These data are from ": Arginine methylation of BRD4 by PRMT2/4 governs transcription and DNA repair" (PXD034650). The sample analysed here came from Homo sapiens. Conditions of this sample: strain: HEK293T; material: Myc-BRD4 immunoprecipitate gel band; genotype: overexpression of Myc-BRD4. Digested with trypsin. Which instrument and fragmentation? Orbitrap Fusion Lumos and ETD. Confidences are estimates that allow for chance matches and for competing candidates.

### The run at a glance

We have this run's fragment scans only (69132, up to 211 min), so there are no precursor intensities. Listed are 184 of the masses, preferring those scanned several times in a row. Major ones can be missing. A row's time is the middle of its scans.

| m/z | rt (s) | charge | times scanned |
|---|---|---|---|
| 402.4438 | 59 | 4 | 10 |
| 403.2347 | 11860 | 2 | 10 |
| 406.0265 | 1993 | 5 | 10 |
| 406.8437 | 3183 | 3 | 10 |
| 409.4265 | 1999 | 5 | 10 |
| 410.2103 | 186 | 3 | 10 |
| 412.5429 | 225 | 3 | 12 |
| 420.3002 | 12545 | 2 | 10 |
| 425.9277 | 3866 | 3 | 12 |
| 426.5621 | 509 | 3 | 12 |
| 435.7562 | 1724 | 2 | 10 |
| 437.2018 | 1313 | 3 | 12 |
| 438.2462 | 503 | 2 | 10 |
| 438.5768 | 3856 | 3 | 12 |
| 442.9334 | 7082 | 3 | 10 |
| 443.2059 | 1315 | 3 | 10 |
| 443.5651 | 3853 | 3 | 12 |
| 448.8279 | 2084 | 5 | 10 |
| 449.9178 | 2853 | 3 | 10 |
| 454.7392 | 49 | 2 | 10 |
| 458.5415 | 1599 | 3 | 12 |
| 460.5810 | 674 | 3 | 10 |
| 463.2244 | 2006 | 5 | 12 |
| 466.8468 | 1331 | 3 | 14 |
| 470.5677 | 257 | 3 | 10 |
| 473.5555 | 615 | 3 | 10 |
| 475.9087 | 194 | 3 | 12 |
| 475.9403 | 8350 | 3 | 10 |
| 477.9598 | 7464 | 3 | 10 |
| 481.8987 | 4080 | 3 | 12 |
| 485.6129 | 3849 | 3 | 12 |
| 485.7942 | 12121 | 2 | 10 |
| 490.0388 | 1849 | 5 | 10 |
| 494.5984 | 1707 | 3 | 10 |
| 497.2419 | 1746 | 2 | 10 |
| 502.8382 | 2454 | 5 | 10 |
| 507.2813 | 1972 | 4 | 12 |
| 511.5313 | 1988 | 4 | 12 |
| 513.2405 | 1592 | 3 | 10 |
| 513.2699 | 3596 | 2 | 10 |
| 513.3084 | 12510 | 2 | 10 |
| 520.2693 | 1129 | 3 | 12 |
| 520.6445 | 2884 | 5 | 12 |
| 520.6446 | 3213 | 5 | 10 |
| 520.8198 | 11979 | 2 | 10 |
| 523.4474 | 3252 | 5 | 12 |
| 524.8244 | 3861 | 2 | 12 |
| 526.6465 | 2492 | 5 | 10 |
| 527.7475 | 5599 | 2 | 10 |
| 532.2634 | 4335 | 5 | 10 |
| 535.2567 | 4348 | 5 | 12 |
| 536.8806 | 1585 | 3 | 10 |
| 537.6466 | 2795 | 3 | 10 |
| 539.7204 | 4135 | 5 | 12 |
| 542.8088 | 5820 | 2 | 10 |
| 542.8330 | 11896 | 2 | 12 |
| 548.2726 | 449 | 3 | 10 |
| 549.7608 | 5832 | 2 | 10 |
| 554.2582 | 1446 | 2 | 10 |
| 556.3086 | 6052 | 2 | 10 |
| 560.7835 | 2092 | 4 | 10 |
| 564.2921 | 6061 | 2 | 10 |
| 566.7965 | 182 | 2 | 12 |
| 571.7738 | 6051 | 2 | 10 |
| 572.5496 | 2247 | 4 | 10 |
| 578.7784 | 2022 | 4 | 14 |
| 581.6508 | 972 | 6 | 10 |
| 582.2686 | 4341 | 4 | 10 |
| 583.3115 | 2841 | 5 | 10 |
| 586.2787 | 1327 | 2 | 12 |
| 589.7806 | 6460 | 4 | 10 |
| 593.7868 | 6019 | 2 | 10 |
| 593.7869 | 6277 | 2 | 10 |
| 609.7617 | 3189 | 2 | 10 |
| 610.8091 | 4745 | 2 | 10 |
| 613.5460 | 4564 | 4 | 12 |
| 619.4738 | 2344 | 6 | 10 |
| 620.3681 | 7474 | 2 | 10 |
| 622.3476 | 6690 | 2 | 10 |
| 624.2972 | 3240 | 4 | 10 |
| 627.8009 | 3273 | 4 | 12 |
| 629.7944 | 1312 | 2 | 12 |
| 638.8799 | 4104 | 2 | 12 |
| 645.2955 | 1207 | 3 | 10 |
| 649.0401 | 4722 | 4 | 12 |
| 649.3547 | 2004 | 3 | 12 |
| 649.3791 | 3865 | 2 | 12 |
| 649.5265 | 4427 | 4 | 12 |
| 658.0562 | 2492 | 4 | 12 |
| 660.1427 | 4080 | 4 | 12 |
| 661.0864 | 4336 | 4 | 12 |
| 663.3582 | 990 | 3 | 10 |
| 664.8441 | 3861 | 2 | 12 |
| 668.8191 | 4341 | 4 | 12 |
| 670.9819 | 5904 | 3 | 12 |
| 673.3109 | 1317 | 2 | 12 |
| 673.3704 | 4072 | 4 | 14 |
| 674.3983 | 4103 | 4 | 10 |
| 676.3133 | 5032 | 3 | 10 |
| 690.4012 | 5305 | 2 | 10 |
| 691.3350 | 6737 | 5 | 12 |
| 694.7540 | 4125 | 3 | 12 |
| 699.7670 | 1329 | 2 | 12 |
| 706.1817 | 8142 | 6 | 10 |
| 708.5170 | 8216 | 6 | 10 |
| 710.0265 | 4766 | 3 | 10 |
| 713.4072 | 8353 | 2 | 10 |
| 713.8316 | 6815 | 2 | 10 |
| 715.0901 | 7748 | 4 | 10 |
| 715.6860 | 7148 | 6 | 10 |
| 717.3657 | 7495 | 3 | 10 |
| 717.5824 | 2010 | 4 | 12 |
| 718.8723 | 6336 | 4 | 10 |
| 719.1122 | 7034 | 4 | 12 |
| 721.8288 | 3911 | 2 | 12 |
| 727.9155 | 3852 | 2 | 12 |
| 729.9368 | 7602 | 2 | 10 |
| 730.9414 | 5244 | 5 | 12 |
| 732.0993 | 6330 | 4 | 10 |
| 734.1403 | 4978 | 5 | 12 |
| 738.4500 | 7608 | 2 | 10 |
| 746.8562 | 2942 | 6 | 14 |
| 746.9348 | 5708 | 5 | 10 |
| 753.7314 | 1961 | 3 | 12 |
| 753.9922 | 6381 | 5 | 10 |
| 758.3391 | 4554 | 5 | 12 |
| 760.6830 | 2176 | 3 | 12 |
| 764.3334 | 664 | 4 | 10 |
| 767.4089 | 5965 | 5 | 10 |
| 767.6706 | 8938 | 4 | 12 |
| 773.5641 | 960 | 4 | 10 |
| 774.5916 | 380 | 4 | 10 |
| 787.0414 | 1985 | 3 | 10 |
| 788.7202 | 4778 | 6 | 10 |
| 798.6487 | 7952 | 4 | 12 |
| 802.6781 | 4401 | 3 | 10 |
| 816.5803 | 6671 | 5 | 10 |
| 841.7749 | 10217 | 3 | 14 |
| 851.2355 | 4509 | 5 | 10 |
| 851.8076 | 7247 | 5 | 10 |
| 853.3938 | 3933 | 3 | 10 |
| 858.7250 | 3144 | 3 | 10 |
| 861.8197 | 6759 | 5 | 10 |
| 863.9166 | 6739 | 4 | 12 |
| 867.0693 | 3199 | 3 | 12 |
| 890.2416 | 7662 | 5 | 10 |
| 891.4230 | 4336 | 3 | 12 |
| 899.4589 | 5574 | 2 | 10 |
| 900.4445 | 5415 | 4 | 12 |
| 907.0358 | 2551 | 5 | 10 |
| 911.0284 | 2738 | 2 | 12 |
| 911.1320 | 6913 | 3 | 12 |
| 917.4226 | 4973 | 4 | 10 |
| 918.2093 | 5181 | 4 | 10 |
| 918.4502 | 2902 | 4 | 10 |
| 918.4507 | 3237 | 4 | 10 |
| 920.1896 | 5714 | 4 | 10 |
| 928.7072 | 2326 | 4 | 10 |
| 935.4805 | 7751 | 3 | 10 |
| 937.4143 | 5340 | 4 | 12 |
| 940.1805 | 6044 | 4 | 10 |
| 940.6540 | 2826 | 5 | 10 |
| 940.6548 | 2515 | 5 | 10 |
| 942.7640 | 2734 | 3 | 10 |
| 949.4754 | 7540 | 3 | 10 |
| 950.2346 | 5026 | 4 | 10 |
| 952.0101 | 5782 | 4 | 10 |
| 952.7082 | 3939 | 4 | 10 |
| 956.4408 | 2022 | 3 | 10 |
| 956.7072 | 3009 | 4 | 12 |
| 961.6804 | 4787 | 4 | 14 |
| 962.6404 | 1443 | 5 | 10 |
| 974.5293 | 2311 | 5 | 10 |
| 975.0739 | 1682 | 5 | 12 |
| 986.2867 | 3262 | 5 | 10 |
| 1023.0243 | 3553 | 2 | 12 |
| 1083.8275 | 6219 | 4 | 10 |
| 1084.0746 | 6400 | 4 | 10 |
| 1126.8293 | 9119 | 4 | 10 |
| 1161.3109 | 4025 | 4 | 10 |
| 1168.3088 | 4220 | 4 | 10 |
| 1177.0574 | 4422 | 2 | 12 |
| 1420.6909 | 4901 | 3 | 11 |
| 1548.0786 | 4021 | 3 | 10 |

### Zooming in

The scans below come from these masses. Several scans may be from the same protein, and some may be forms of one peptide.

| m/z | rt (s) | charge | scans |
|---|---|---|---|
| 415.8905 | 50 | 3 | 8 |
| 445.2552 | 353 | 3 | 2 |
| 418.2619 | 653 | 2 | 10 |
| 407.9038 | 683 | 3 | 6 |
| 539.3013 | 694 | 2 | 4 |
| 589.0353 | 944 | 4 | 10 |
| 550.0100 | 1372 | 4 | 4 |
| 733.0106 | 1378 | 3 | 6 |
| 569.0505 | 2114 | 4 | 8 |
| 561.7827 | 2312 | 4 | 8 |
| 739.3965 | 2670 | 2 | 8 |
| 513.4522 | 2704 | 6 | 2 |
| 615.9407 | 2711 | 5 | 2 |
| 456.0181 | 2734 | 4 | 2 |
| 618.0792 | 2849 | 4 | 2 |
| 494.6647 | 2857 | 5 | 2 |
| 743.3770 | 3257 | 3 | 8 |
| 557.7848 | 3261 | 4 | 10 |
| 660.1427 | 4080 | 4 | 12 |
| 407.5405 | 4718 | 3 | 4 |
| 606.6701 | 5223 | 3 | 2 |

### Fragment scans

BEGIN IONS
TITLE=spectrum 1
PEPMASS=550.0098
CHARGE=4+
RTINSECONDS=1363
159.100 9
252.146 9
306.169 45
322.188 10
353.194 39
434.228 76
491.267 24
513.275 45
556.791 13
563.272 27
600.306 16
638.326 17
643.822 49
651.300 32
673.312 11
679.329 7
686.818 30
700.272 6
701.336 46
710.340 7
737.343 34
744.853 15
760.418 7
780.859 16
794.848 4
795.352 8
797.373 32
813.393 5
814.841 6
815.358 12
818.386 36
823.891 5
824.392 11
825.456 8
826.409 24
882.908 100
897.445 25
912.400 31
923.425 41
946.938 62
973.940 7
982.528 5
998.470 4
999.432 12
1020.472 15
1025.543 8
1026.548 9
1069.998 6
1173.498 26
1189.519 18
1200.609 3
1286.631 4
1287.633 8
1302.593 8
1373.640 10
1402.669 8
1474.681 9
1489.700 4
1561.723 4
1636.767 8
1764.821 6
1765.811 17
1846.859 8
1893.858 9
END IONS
Identified fragments: y2 = 322.19; y6 = 813.39; y10 = 1189.52; y13 = 1489.70; z1 = 159.10; z2 = 306.17; z3 = 434.23; z4 = 563.27; z5 = 710.34; z6 = 797.37; z7 = 912.40; z8 = 999.43; z10 = 1173.50; z11++ = 651.30; z12++ = 686.82; z13++ = 737.34; z14++ = 780.86; z17++ = 923.43; z18++ = 973.94; c2 = 252.15; c3 = 353.19; c6 = 638.33; c8 = 826.41; c9 = 897.45; c10 = 1025.54; c10++ = 513.28; c11++ = 556.79; c12++ = 600.31; c13 = 1286.63; c13++ = 643.82; c14++ = 701.34; c15++ = 744.85; c16++ = 818.39; c17 = 1764.82; c17++ = 882.91; c18++ = 946.94; c19++ = 1020.47; z11+H = 1302.59; z12+H = 1373.64; z13+H = 1474.68; z14+H = 1561.72; z17+H = 1846.86; c10 M+1 = 1026.55
Interpretation: HPTTPSSTAKSSSDSFEQFR (secure, 99%)
Source protein: Bromodomain-containing protein 4 (BRD4, O60885)

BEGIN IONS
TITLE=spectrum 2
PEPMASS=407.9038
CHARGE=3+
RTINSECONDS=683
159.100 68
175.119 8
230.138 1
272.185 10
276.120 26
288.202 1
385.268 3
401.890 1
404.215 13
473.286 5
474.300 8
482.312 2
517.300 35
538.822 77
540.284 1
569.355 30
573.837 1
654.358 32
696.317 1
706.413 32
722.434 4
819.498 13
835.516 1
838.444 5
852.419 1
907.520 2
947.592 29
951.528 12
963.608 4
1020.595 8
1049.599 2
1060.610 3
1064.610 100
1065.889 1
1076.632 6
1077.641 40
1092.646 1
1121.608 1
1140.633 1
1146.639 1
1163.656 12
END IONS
Identified fragments: y1 = 175.12; y2 = 288.20; y6 = 722.43; y7 = 835.52; y8 = 963.61; z1 = 159.10; z2 = 272.19; z3 = 385.27; z5 = 569.36; z6 = 706.41; z7 = 819.50; z8 = 947.59; z8++ = 474.30; z9 = 1076.63; z9++ = 538.82; c2 = 276.12; c3 = 404.22; c4 = 517.30; c5 = 654.36; c7 = 838.44; c8 = 951.53; c9 = 1064.61; z9+H = 1077.64
Interpretation: EEKIHSPIIR (secure, 99%)
Source protein: Bromodomain-containing protein 4 (BRD4, O60885)

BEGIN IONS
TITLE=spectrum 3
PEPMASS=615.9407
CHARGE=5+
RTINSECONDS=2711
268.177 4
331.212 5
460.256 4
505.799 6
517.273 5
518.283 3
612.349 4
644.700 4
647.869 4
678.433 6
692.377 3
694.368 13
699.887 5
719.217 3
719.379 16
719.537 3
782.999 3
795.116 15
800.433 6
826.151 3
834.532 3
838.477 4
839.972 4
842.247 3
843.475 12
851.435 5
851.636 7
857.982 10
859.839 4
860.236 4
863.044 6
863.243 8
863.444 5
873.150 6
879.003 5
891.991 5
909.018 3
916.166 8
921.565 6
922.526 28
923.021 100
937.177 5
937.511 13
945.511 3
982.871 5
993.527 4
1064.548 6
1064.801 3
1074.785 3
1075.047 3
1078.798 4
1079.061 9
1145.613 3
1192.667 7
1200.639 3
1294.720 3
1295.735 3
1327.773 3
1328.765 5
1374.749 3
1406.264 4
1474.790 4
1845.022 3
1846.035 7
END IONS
Identified fragments: y7 = 838.48; z3 = 331.21; z4 = 460.26; z6 = 694.37; z10 = 1145.61; z12++ = 699.89; z16++ = 891.99; z19+++ = 719.38; z21+++ = 800.43; z25+++ = 937.18; c2 = 268.18; c6 = 678.43; c7 = 834.53; c8 = 921.57; c11 = 1294.72; c11++ = 647.87; c15++ = 839.97; c16+++ = 612.35; c17+++ = 644.70; c21+++ = 795.12; c23+++ = 873.15; c24+++ = 916.17; c26+++ = 982.87; z25+++ M+1 = 937.51
Interpretation: IHSPIIRSEPFSPSLRPEPPKHPESIK (probable, 90%)
Source protein: Bromodomain-containing protein 4 (BRD4, O60885)

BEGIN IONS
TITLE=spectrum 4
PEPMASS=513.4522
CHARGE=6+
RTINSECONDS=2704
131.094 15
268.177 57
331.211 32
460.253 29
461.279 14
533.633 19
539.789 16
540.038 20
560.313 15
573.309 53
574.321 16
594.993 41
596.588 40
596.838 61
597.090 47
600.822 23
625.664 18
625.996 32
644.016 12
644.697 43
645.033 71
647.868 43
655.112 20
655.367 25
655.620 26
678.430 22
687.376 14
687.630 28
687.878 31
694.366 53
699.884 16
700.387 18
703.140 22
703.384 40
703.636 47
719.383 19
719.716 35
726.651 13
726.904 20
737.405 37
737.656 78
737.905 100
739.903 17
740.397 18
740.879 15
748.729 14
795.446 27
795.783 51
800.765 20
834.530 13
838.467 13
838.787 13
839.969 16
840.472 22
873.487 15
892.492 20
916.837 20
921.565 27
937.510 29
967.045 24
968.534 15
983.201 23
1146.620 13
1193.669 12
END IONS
The same neutral mass as scan 3, in a different charge state and at about the same time. Shared peaks include scan 3's c11++, c15++, c17+++, z3, z4, z6, z12++ and z19+++.
Identified fragments: z1 = 131.09; z3 = 331.21; z4 = 460.25; z6 = 694.37; z10++ = 573.31; z12++ = 699.88; z14+++ = 533.63; z16+++ = 594.99; z17+++ = 644.02; z19+++ = 719.38; c2 = 268.18; c6 = 678.43; c7 = 834.53; c8 = 921.57; c11++ = 647.87; c13++ = 739.90; c15++ = 839.97; c15+++ = 560.31; c17+++ = 644.70; z10+H = 1146.62; c17+++ M+1 = 645.03; z12++ M+1 = 700.39; z19+++ M+1 = 719.72; c15++ M+1 = 840.47
Interpretation: IHSPIIRSEPFSPSLRPEPPKHPESIK (secure, 99%)
Source protein: Bromodomain-containing protein 4 (BRD4, O60885)

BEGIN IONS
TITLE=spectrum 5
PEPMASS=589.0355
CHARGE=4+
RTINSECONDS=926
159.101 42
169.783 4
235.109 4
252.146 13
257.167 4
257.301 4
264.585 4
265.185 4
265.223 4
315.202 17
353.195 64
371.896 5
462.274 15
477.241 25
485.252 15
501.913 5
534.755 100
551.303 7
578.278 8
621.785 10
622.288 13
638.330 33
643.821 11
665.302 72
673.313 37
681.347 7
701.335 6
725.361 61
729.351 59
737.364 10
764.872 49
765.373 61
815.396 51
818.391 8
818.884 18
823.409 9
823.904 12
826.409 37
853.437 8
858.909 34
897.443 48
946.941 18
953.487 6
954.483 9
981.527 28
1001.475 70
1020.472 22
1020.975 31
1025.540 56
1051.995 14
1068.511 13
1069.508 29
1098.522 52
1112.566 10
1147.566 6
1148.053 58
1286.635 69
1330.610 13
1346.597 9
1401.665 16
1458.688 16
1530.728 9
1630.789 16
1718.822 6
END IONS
Against scan 1, the neutral mass is about 156.10 Da heavier. Shared peaks include that scan's c10, c13, c13++, c14++, c16++, c18++, c19++ and z1. Moved by the same mass, divided by the ion's charge: that scan's z2 to 462.27 (z3 here), z6 to 953.49 (z7 here), z7 to 1068.51 (z8 here), z11++ to 729.35 (z12++ here), z12++ to 764.87 (z13++ here).
Identified fragments: z1 = 159.10; z2 = 315.20; z3 = 462.27; z7 = 953.49; z7++ = 477.24; z8 = 1068.51; z8++ = 534.76; z9++ = 578.28; z10++ = 621.79; z11++ = 665.30; z12++ = 729.35; z13++ = 764.87; z14++ = 815.40; z15++ = 858.91; z18++ = 1001.48; z19++ = 1052.00; c2 = 252.15; c3 = 353.20; c5 = 551.30; c6 = 638.33; c7 = 725.36; c8 = 826.41; c9 = 897.44; c10 = 1025.54; c11 = 1112.57; c13 = 1286.64; c13++ = 643.82; c14 = 1401.67; c14++ = 701.34; c16++ = 818.39; c18++ = 946.94; c19++ = 1020.47; c20++ = 1098.52; z7+H = 954.48; z8+H = 1069.51; z11+H = 1330.61; z14+H = 1630.79; z10++ M+1 = 622.29; z13++ M+1 = 765.37; c19++ M+1 = 1020.98
Interpretation: HPTTPSSTAKSSSDSFEQFRR (secure, 99%)
Source protein: Bromodomain-containing protein 4 (BRD4, O60885)

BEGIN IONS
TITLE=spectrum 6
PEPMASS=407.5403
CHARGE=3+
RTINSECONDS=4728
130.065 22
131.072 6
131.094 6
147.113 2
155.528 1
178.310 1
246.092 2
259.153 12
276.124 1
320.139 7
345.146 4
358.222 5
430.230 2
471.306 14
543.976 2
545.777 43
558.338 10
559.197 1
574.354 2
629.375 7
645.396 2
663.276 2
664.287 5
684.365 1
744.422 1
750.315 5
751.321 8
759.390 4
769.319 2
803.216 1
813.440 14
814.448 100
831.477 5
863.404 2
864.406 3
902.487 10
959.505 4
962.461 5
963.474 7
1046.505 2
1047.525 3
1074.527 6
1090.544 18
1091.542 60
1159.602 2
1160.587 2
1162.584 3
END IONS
Identified fragments: y1 = 147.11; y5 = 574.35; y6 = 645.40; y7 = 831.48; z1 = 131.09; z2 = 259.15; z3 = 358.22; z4 = 471.31; z5 = 558.34; z6 = 629.38; z8 = 902.49; z9 = 959.51; z10 = 1090.54; z10++ = 545.78; c3 = 320.14; c6 = 664.29; c7 = 751.32; c8 = 864.41; c9 = 963.47; c10 = 1091.54; c6-H = 663.28; c7-H = 750.32; c9-H = 962.46
Interpretation: NMGSWASLVQK (secure, 99%)
Source protein: Bromodomain-containing protein 4 (BRD4, O60885)

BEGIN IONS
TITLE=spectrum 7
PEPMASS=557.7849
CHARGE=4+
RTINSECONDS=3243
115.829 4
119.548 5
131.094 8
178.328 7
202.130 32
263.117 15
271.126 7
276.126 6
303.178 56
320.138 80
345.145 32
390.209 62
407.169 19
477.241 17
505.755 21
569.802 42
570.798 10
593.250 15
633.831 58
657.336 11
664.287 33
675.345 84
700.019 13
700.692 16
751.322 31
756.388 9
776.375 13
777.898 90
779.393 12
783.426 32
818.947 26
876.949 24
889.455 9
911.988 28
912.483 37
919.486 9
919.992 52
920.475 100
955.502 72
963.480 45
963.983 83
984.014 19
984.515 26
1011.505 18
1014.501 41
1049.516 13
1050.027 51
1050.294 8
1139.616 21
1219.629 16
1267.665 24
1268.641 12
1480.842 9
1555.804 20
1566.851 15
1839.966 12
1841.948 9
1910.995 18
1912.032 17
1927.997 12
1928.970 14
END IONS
Against scan 6, this peptide measures about 1007.51 Da heavier. The peaks in common include scan 6's c3, c6, c7, c9 and z1. Shifted by that mass, divided by the ion's charge: that scan's z10++ to 1049.52 (z20++ here).
Identified fragments: z1 = 131.09; z2 = 202.13; z3 = 303.18; z4 = 390.21; z5 = 477.24; z7 = 675.35; z10++ = 505.76; z11++ = 569.80; z12++ = 633.83; z15++ = 783.43; z16++ = 818.95; z17++ = 911.99; z18++ = 955.50; z19++ = 984.01; z20++ = 1049.52; z20+++ = 700.02; c2 = 263.12; c3 = 320.14; c4 = 407.17; c5 = 593.25; c6 = 664.29; c7 = 751.32; c9 = 963.48; c11 = 1219.63; c14++ = 777.90; c16++ = 876.95; c17++ = 920.48; c18++ = 963.98; c19++ = 1014.50; c20++ = 1050.03; z10+H = 1011.51; z12+H = 1267.67; z15+H = 1566.85; z18+H = 1911.00; z17++ M+1 = 912.48; z19++ M+1 = 984.52
Interpretation: NMGSWASLVQKHPTTPSSTAK (secure, 99%)
Source protein: Bromodomain-containing protein 4 (BRD4, O60885)

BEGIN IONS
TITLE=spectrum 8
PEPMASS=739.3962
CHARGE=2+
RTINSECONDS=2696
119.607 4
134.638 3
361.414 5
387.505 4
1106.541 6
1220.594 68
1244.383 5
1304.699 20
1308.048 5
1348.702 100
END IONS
Identified fragments: z10 = 1106.54; z11 = 1220.59; c12 = 1348.70
Interpretation: IKNM[+15.9949]GSWASLVQK (probable, 90%)
Source protein: Bromodomain-containing protein 4 (BRD4, O60885)

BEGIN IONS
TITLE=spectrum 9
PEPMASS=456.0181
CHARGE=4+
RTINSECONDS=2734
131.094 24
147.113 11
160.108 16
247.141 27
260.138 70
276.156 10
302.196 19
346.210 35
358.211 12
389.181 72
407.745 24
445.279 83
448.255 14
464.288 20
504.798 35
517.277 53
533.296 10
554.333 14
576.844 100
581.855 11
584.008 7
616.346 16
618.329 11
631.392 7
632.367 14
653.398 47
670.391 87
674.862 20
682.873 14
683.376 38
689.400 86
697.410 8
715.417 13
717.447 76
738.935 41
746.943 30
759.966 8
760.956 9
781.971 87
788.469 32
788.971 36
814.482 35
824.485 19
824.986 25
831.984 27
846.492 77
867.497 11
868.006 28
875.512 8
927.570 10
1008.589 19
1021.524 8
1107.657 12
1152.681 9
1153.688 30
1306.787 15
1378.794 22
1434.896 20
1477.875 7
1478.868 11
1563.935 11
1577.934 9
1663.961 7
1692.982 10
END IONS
Identified fragments: y1 = 147.11; y2 = 276.16; y4 = 533.30; y5 = 632.37; z1 = 131.09; z2 = 260.14; z3 = 389.18; z4 = 517.28; z5 = 616.35; z6 = 715.42; z6++ = 358.21; z7 = 814.48; z7++ = 407.75; z8 = 927.57; z8++ = 464.29; z10 = 1152.68; z10++ = 576.84; z12++ = 689.40; z13++ = 738.94; z14++ = 788.47; z15++ = 831.98; z16++ = 867.50; c2 = 160.11; c3 = 247.14; c4 = 346.21; c5 = 445.28; c7 = 670.39; c10 = 1008.59; c11 = 1107.66; c14++ = 717.45; c15++ = 781.97; c16++ = 846.49; z10+H = 1153.69; z12+H = 1378.79; z13+H = 1477.88; z15+H = 1663.96; z14++ M+1 = 788.97; z13+H M+1 = 1478.87
Interpretation: AASVVQPQPLVVVKEEK (secure, 99%)
Source protein: Bromodomain-containing protein 4 (BRD4, O60885)

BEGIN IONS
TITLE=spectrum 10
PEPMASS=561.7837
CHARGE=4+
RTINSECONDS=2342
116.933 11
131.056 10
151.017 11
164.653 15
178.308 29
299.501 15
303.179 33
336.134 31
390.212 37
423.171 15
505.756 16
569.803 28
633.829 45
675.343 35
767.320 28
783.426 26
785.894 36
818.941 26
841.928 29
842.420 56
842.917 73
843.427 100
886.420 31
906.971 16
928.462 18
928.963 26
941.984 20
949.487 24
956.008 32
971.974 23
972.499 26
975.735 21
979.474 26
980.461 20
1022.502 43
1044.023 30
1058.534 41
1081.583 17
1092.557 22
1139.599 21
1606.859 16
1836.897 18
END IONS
Relative to scan 7, the neutral mass is about 16.00 Da heavier. Shared peaks include that scan's z3, z4, z7, z10++, z11++, z12++, z15++ and z16++. Shifted by that mass, divided by the ion's charge: that scan's c3 to 336.13, c4 to 423.17, c7 to 767.32, c9 to 979.47, c14++ to 785.89.
Identified fragments: z3 = 303.18; z4 = 390.21; z7 = 675.34; z10++ = 505.76; z11++ = 569.80; z12++ = 633.83; z15++ = 783.43; z16++ = 818.94; c3 = 336.13; c4 = 423.17; c7 = 767.32; c9 = 979.47; c14++ = 785.89; c17++ = 928.46; c18++ = 971.97; c19++ = 1022.50; c17++ M+1 = 928.96
Interpretation: NM[+15.9949]GSWASLVQKHPTTPSSTAK (secure, 99%)
Source protein: Bromodomain-containing protein 4 (BRD4, O60885)

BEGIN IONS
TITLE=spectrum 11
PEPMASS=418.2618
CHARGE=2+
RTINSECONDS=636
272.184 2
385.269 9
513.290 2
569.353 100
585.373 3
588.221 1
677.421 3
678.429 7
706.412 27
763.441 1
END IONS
Compared with scan 2, the neutral mass is about 386.18 Da lighter. The peaks in common include scan 2's z2, z3, z5 and z6. Shifted by that mass: that scan's c9 to 678.43 (c6 here).
Identified fragments: y5 = 585.37; z2 = 272.18; z3 = 385.27; z5 = 569.35; z6 = 706.41; c6 = 678.43; c6-H = 677.42
Interpretation: IHSPIIR (secure, 99%)
Source protein: Bromodomain-containing protein 4 (BRD4, O60885)

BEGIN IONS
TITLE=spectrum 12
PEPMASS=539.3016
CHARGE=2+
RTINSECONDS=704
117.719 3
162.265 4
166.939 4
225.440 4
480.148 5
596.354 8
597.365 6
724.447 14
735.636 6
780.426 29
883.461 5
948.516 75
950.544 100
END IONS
Identified fragments: z6 = 596.35; z7 = 724.45; z9 = 950.54; c7 = 780.43; c9 = 948.52; z6+H = 597.37
Interpretation: [-17.0265]-QEPKTPVAPK (secure, 99%)
Source protein: Bromodomain-containing protein 4 (BRD4, O60885)

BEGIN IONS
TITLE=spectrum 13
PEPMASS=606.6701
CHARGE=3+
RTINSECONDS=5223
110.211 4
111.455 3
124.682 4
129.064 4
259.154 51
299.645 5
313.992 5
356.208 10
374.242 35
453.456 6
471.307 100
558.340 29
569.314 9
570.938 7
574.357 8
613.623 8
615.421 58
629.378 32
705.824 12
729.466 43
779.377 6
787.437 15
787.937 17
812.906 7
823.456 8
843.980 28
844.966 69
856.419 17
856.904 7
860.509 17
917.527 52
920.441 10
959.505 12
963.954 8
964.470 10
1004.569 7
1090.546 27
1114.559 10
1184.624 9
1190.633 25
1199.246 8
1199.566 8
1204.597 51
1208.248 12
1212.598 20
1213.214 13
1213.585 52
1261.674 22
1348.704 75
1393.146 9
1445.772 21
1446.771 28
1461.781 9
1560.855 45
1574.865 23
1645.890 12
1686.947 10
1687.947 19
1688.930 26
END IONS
Relative to scan 6, the neutral mass is about 597.39 Da heavier. Shared peaks include scan 6's z2, z4, z5, z6, z9 and z10. Moved by the same mass: that scan's c3 to 917.53 (c8 here), c6 to 1261.67 (c11 here), c7 to 1348.70 (c12 here), c8 to 1461.78 (c13 here), c9 to 1560.86 (c14 here).
Identified fragments: y5 = 574.36; z2 = 259.15; z4 = 471.31; z5 = 558.34; z6 = 629.38; z9 = 959.51; z10 = 1090.55; z11 = 1204.60; z13 = 1445.77; z14++ = 787.44; z15 = 1686.95; z15++ = 843.98; c3 = 374.24; c5 = 615.42; c6 = 729.47; c7 = 860.51; c8 = 917.53; c9 = 1004.57; c10 = 1190.63; c11 = 1261.67; c12 = 1348.70; c13 = 1461.78; c14 = 1560.86; c15 = 1688.93; c15++ = 844.97; z14++ M+1 = 787.94; z13 M+1 = 1446.77; z15 M+1 = 1687.95
Interpretation: DLKIKNMGSWASLVQK (secure, 99%)
Source protein: Bromodomain-containing protein 4 (BRD4, O60885)

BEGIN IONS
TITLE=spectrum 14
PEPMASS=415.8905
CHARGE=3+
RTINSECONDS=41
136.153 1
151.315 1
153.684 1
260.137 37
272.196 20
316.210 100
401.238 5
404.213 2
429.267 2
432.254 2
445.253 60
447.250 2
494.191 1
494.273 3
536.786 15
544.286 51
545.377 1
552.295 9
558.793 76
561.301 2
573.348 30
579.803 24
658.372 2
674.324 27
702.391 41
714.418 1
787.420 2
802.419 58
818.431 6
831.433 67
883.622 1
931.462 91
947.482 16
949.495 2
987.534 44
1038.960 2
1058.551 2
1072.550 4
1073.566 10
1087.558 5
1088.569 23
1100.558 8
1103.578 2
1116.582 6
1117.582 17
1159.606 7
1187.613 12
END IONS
Identified fragments: y3 = 432.25; y4 = 561.30; y7 = 947.48; y8 = 1103.58; z2 = 260.14; z5 = 674.32; z6 = 802.42; z7 = 931.46; z8 = 1087.56; z8++ = 544.29; z9++ = 579.80; c3 = 316.21; c4 = 445.25; c5 = 573.35; c6 = 702.39; c7 = 831.43; c8 = 987.53; c8++ = 494.27; c9 = 1116.58; c9++ = 558.79; z8+H = 1088.57; z9+H = 1159.61
Interpretation: AAREKEEREK (secure, 99%)
Source protein: Bromodomain-containing protein 4 (BRD4, O60885)

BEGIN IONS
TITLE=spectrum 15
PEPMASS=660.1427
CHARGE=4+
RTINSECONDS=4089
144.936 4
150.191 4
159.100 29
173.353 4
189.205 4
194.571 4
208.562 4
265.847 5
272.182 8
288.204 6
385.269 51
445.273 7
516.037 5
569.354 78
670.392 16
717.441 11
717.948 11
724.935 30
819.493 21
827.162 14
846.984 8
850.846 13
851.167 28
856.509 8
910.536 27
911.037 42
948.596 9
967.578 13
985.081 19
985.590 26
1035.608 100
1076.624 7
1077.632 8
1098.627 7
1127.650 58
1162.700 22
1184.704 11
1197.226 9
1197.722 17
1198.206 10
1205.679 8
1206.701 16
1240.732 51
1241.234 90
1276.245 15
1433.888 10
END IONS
Against scan 9, this peptide measures about 816.50 Da heavier. Recurring here: that scan's c5, c7 and c14++. Moved by the same mass, divided by the ion's charge: scan 9's z2 to 1076.62 (z9 here), z3 to 1205.68 (z10 here), z10++ to 985.08 (z17++ here).
Identified fragments: y2 = 288.20; z1 = 159.10; z2 = 272.18; z3 = 385.27; z5 = 569.35; z7 = 819.49; z9 = 1076.62; z10 = 1205.68; z17++ = 985.08; z22+++ = 827.16; z23+++ = 850.85; c5 = 445.27; c7 = 670.39; c12 = 1206.70; c14 = 1433.89; c14++ = 717.44; c17++ = 910.54; c19++ = 1035.61; c21++ = 1127.65; c23++ = 1240.73; z8+H = 948.60; c14++ M+1 = 717.95; c17++ M+1 = 911.04; z17++ M+1 = 985.59; z9 M+1 = 1077.63; c23++ M+1 = 1241.23
Interpretation: AASVVQPQPLVVVKEEKIHSPIIR (secure, 99%)
Source protein: Bromodomain-containing protein 4 (BRD4, O60885)

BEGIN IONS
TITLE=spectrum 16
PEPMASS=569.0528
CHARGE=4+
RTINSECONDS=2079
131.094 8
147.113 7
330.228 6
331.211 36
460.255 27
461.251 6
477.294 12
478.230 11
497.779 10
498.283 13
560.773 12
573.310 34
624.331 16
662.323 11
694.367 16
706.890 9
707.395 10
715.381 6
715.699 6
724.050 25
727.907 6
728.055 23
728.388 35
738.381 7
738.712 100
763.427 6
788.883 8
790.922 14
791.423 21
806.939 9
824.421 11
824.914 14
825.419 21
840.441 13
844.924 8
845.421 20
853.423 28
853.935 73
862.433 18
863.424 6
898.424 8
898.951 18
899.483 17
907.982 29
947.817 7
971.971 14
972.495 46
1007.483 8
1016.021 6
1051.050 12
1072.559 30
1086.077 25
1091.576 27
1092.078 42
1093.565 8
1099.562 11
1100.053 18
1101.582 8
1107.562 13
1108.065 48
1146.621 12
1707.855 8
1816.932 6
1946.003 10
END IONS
Compared with scan 3, the neutral mass is about 802.49 Da lighter. Recurring here: scan 3's z3, z4 and z6. Shifted by that mass, divided by the ion's charge: scan 3's c26+++ to 715.38 (c19+++ here).
Identified fragments: y1 = 147.11; z1 = 131.09; z3 = 331.21; z4 = 460.26; z6 = 694.37; z10++ = 573.31; z12++ = 706.89; z13++ = 763.43; z14++ = 806.94; z19+++ = 724.05; c4 = 478.23; c6 = 662.32; c8 = 862.43; c14++ = 790.92; c16++ = 907.98; c17++ = 972.50; c18++ = 1016.02; c19++ = 1072.56; c19+++ = 715.38; z10+H = 1146.62; z12++ M+1 = 707.40; c14++ M+1 = 791.42
Interpretation: SEPFSPSLR[+14.0157]PEPPKHPESIK (probable, 95%)
Source protein: Bromodomain-containing protein 4 (BRD4, O60885)

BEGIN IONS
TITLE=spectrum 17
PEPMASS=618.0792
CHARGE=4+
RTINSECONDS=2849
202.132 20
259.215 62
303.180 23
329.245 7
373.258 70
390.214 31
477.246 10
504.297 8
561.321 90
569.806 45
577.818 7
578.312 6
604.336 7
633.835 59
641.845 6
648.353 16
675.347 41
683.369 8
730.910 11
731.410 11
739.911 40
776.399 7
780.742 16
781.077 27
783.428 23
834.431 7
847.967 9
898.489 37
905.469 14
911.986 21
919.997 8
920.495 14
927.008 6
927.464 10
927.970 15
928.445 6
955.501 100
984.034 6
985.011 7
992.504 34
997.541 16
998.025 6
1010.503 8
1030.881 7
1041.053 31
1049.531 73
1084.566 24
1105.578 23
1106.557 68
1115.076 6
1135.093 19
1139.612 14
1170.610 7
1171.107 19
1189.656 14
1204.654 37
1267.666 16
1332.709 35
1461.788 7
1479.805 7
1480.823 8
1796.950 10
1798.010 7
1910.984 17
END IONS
Against scan 7, this peptide measures about 241.18 Da heavier. Shared peaks include scan 7's z5, z7, z11++, z12++, z15++, z17++, z18++ and z20++. Moved by the same mass: that scan's c2 to 504.30 (c4 here), c3 to 561.32 (c5 here), c4 to 648.35 (c6 here), c5 to 834.43 (c7 here), c6 to 905.47 (c8 here).
Identified fragments: z2 = 202.13; z3 = 303.18; z4 = 390.21; z5 = 477.25; z7 = 675.35; z8 = 776.40; z10 = 1010.50; z11++ = 569.81; z12++ = 633.84; z13++ = 683.37; z14++ = 739.91; z15++ = 783.43; z17++ = 911.99; z18++ = 955.50; z20++ = 1049.53; z21++ = 1106.56; c2 = 259.22; c3 = 373.26; c4 = 504.30; c5 = 561.32; c6 = 648.35; c7 = 834.43; c8 = 905.47; c9 = 992.50; c10 = 1105.58; c11 = 1204.65; c12 = 1332.71; c13++ = 730.91; c15++ = 847.97; c16++ = 898.49; c18++ = 997.54; c19++ = 1041.05; c20++ = 1084.57; c21++ = 1135.09; c22++ = 1170.61; c22+++ = 780.74; z11+H = 1139.61; z12+H = 1267.67; c13++ M+1 = 731.41; c22+++ M+1 = 781.08; c22++ M+1 = 1171.11
Interpretation: IKNMGSWASLVQKHPTTPSSTAK (secure, 99%)
Source protein: Bromodomain-containing protein 4 (BRD4, O60885)

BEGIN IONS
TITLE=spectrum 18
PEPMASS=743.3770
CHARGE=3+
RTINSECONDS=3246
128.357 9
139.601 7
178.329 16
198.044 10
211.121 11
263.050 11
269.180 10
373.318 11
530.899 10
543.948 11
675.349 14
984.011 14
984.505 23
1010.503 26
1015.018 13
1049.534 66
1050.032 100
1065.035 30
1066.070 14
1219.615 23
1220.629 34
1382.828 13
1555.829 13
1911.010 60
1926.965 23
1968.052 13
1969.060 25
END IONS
Same neutral mass as scan 7, in a different charge state and at about the same time. Recurring here: scan 7's c11, c20++, z7, z19++ and z20++.
Identified fragments: z7 = 675.35; z10 = 1010.50; z19++ = 984.01; z20++ = 1049.53; c11 = 1219.62; c18 = 1926.97; c20++ = 1050.03; z18+H = 1911.01; z19++ M+1 = 984.51; c11 M+1 = 1220.63
Interpretation: NMGSWASLVQKHPTTPSSTAK (probable, 90%)
Source protein: Bromodomain-containing protein 4 (BRD4, O60885)

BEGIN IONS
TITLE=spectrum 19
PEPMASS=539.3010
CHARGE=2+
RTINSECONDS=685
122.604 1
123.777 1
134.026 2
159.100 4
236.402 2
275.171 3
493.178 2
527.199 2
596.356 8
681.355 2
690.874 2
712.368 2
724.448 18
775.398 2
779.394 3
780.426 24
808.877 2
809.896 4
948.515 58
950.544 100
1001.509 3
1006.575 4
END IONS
The same precursor as scan 12 and at about the same time. Shared peaks include that scan's c7, c9, z6, z7 and z9.
Identified fragments: z6 = 596.36; z7 = 724.45; z9 = 950.54; c6 = 681.36; c7 = 780.43; c9 = 948.52
Interpretation: [-17.0265]-QEPKTPVAPK (secure, 99%)
Source protein: Bromodomain-containing protein 4 (BRD4, O60885)

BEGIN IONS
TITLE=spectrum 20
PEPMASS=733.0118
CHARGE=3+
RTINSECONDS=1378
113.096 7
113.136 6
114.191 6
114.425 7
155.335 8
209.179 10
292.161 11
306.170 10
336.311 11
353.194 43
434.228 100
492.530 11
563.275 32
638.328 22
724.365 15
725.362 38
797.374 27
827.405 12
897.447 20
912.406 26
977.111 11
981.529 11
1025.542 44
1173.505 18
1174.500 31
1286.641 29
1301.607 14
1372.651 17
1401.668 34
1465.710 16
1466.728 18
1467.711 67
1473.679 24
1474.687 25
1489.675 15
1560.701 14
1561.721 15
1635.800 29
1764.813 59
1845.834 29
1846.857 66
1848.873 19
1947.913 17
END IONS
Same neutral mass as scan 1, at another charge and at about the same time. Shared peaks include scan 1's c13, c17, z2, z3, z4, z6, z7 and z10.
Identified fragments: z2 = 306.17; z3 = 434.23; z4 = 563.28; z6 = 797.37; z7 = 912.41; z10 = 1173.51; z11 = 1301.61; z13 = 1473.68; z14 = 1560.70; z17 = 1845.83; c3 = 353.19; c6 = 638.33; c7 = 725.36; c9 = 897.45; c10 = 1025.54; c13 = 1286.64; c14 = 1401.67; c17 = 1764.81; z10+H = 1174.50; z13+H = 1474.69; z14+H = 1561.72; z17+H = 1846.86; z18+H = 1947.91
Interpretation: HPTTPSSTAKSSSDSFEQFR (secure, 99%)
Source protein: Bromodomain-containing protein 4 (BRD4, O60885)

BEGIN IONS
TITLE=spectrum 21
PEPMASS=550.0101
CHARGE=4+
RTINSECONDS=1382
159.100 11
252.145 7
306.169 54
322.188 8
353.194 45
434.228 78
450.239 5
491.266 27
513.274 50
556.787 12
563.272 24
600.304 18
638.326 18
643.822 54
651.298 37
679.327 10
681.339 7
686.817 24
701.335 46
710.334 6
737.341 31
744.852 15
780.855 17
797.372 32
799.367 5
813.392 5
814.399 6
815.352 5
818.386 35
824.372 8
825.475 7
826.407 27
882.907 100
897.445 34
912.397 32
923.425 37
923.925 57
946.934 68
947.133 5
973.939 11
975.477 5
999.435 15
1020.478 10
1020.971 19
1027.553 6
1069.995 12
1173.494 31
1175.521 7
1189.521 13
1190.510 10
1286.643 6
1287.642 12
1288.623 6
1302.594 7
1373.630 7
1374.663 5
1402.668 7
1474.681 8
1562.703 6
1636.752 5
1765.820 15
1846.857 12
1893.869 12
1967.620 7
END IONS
The same precursor as scan 1 and at about the same time. The peaks in common include scan 1's z8, z10, z11++, z12++, z13++, z14++, z17++ and z18++.
Identified fragments: y2 = 322.19; y6 = 813.39; y10 = 1189.52; z1 = 159.10; z2 = 306.17; z3 = 434.23; z4 = 563.27; z5 = 710.33; z6 = 797.37; z7 = 912.40; z8 = 999.44; z10 = 1173.49; z11++ = 651.30; z12++ = 686.82; z13++ = 737.34; z14++ = 780.86; z15++ = 824.37; z17++ = 923.43; z18++ = 973.94; c2 = 252.15; c3 = 353.19; c6 = 638.33; c8 = 826.41; c9 = 897.45; c10++ = 513.27; c11++ = 556.79; c12++ = 600.30; c13 = 1286.64; c13++ = 643.82; c14++ = 701.34; c15++ = 744.85; c16++ = 818.39; c17++ = 882.91; c18++ = 946.93; c19++ = 1020.48; z11+H = 1302.59; z12+H = 1373.63; z13+H = 1474.68; z17+H = 1846.86; z17++ M+1 = 923.93; c19++ M+1 = 1020.97
Interpretation: HPTTPSSTAKSSSDSFEQFR (secure, 99%)
Source protein: Bromodomain-containing protein 4 (BRD4, O60885)

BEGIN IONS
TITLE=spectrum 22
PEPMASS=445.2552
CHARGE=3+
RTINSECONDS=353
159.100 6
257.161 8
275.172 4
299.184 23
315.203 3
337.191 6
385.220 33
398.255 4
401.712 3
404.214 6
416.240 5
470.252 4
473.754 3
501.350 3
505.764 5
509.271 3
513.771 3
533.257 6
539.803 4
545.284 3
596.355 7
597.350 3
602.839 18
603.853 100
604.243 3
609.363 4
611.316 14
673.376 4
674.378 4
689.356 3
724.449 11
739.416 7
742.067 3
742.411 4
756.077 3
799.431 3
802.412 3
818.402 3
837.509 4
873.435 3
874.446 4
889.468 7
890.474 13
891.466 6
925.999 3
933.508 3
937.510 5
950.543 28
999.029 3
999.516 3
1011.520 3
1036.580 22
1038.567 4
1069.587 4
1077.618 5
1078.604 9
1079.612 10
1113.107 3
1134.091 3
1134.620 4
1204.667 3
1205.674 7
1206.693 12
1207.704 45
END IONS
Compared with scan 12, this peptide measures about 256.16 Da heavier. The peaks in common include that scan's z6, z7 and z9. Shifted by that mass: that scan's c7 to 1036.58 (c9 here), c9 to 1204.67 (c11 here).
Identified fragments: y3 = 315.20; z3 = 299.18; z4 = 398.26; z6 = 596.36; z7 = 724.45; z9 = 950.54; z10 = 1078.60; z10++ = 539.80; z11 = 1206.69; z11++ = 603.85; c2 = 257.16; c3 = 385.22; c5 = 611.32; c6 = 739.42; c8 = 937.51; c9 = 1036.58; c11 = 1204.67; c11++ = 602.84; z10+H = 1079.61; z11+H = 1207.70
Interpretation: [-17.0265]-QKQEPKTPVAPK (secure, 99%)
Source protein: Bromodomain-containing protein 4 (BRD4, O60885)

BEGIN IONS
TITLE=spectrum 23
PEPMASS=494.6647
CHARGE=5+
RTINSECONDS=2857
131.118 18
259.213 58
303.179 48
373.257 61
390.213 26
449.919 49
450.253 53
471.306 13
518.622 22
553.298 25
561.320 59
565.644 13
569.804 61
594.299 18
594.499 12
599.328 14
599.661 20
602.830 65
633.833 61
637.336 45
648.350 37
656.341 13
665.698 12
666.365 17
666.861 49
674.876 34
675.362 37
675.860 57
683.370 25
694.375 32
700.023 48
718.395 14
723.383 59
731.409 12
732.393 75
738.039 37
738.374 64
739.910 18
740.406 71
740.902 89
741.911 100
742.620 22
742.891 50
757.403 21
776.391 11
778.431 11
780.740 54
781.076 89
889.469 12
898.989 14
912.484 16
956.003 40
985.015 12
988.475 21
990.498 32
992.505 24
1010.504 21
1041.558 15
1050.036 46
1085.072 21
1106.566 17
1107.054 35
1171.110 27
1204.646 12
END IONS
Same neutral mass as scan 17, at another charge and at about the same time. Shared peaks include scan 17's z4, z8, z10, z11++, z12++, z13++, z14++ and z21++.
Identified fragments: y9 = 889.47; z3 = 303.18; z4 = 390.21; z8 = 776.39; z10 = 1010.50; z11++ = 569.80; z12++ = 633.83; z13++ = 683.37; z14++ = 739.91; z18+++ = 637.34; z19+++ = 656.34; z20+++ = 700.02; z21++ = 1106.57; z21+++ = 738.04; c1 = 131.12; c2 = 259.21; c3 = 373.26; c5 = 561.32; c6 = 648.35; c9 = 992.51; c10++ = 553.30; c11 = 1204.65; c11++ = 602.83; c12++ = 666.86; c15+++ = 565.64; c16+++ = 599.33; c19+++ = 694.38; c20+++ = 723.38; c22+++ = 780.74; c16+++ M+1 = 599.66; z21+++ M+1 = 738.37; c22+++ M+1 = 781.08
Interpretation: IKNMGSWASLVQKHPTTPSSTAK (secure, 99%)
Source protein: Bromodomain-containing protein 4 (BRD4, O60885)

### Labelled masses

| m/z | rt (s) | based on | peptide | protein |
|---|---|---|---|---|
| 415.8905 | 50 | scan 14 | AAREKEEREK | BRD4 |
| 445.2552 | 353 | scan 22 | [-17.0265]-QKQEPKTPVAPK | BRD4 |
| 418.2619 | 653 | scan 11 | IHSPIIR | BRD4 |
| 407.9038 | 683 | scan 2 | EEKIHSPIIR | BRD4 |
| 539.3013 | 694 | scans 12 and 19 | [-17.0265]-QEPKTPVAPK | BRD4 |
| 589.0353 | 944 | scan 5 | HPTTPSSTAKSSSDSFEQFRR | BRD4 |
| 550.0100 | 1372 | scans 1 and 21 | HPTTPSSTAKSSSDSFEQFR | BRD4 |
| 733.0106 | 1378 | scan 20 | HPTTPSSTAKSSSDSFEQFR | BRD4 |
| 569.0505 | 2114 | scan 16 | SEPFSPSLR[+14.0157]PEPPKHPESIK | BRD4 |
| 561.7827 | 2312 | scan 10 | NM[+15.9949]GSWASLVQKHPTTPSSTAK | BRD4 |
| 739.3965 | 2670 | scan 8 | IKNM[+15.9949]GSWASLVQK | BRD4 |
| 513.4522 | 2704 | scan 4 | IHSPIIRSEPFSPSLRPEPPKHPESIK | BRD4 |
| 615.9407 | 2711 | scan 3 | IHSPIIRSEPFSPSLRPEPPKHPESIK | BRD4 |
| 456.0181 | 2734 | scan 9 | AASVVQPQPLVVVKEEK | BRD4 |
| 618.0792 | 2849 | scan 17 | IKNMGSWASLVQKHPTTPSSTAK | BRD4 |
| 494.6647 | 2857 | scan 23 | IKNMGSWASLVQKHPTTPSSTAK | BRD4 |
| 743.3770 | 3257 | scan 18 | NMGSWASLVQKHPTTPSSTAK | BRD4 |
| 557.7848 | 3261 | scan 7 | NMGSWASLVQKHPTTPSSTAK | BRD4 |
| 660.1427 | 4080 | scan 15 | AASVVQPQPLVVVKEEKIHSPIIR | BRD4 |
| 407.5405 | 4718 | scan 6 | NMGSWASLVQK | BRD4 |
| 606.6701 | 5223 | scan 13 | DLKIKNMGSWASLVQK | BRD4 |

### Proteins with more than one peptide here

- Scans 1, 2, 3, 4, 5, 6, 7, 8, 9, 10, 11, 12, 13, 14, 15, 16, 17, 18, 19, 20, 21, 22 and 23: 16 peptides of Bromodomain-containing protein 4 (BRD4, O60885). These scans cover residues 1098-1141, 1180-1191 and 1193-1239 of its 1362 residues.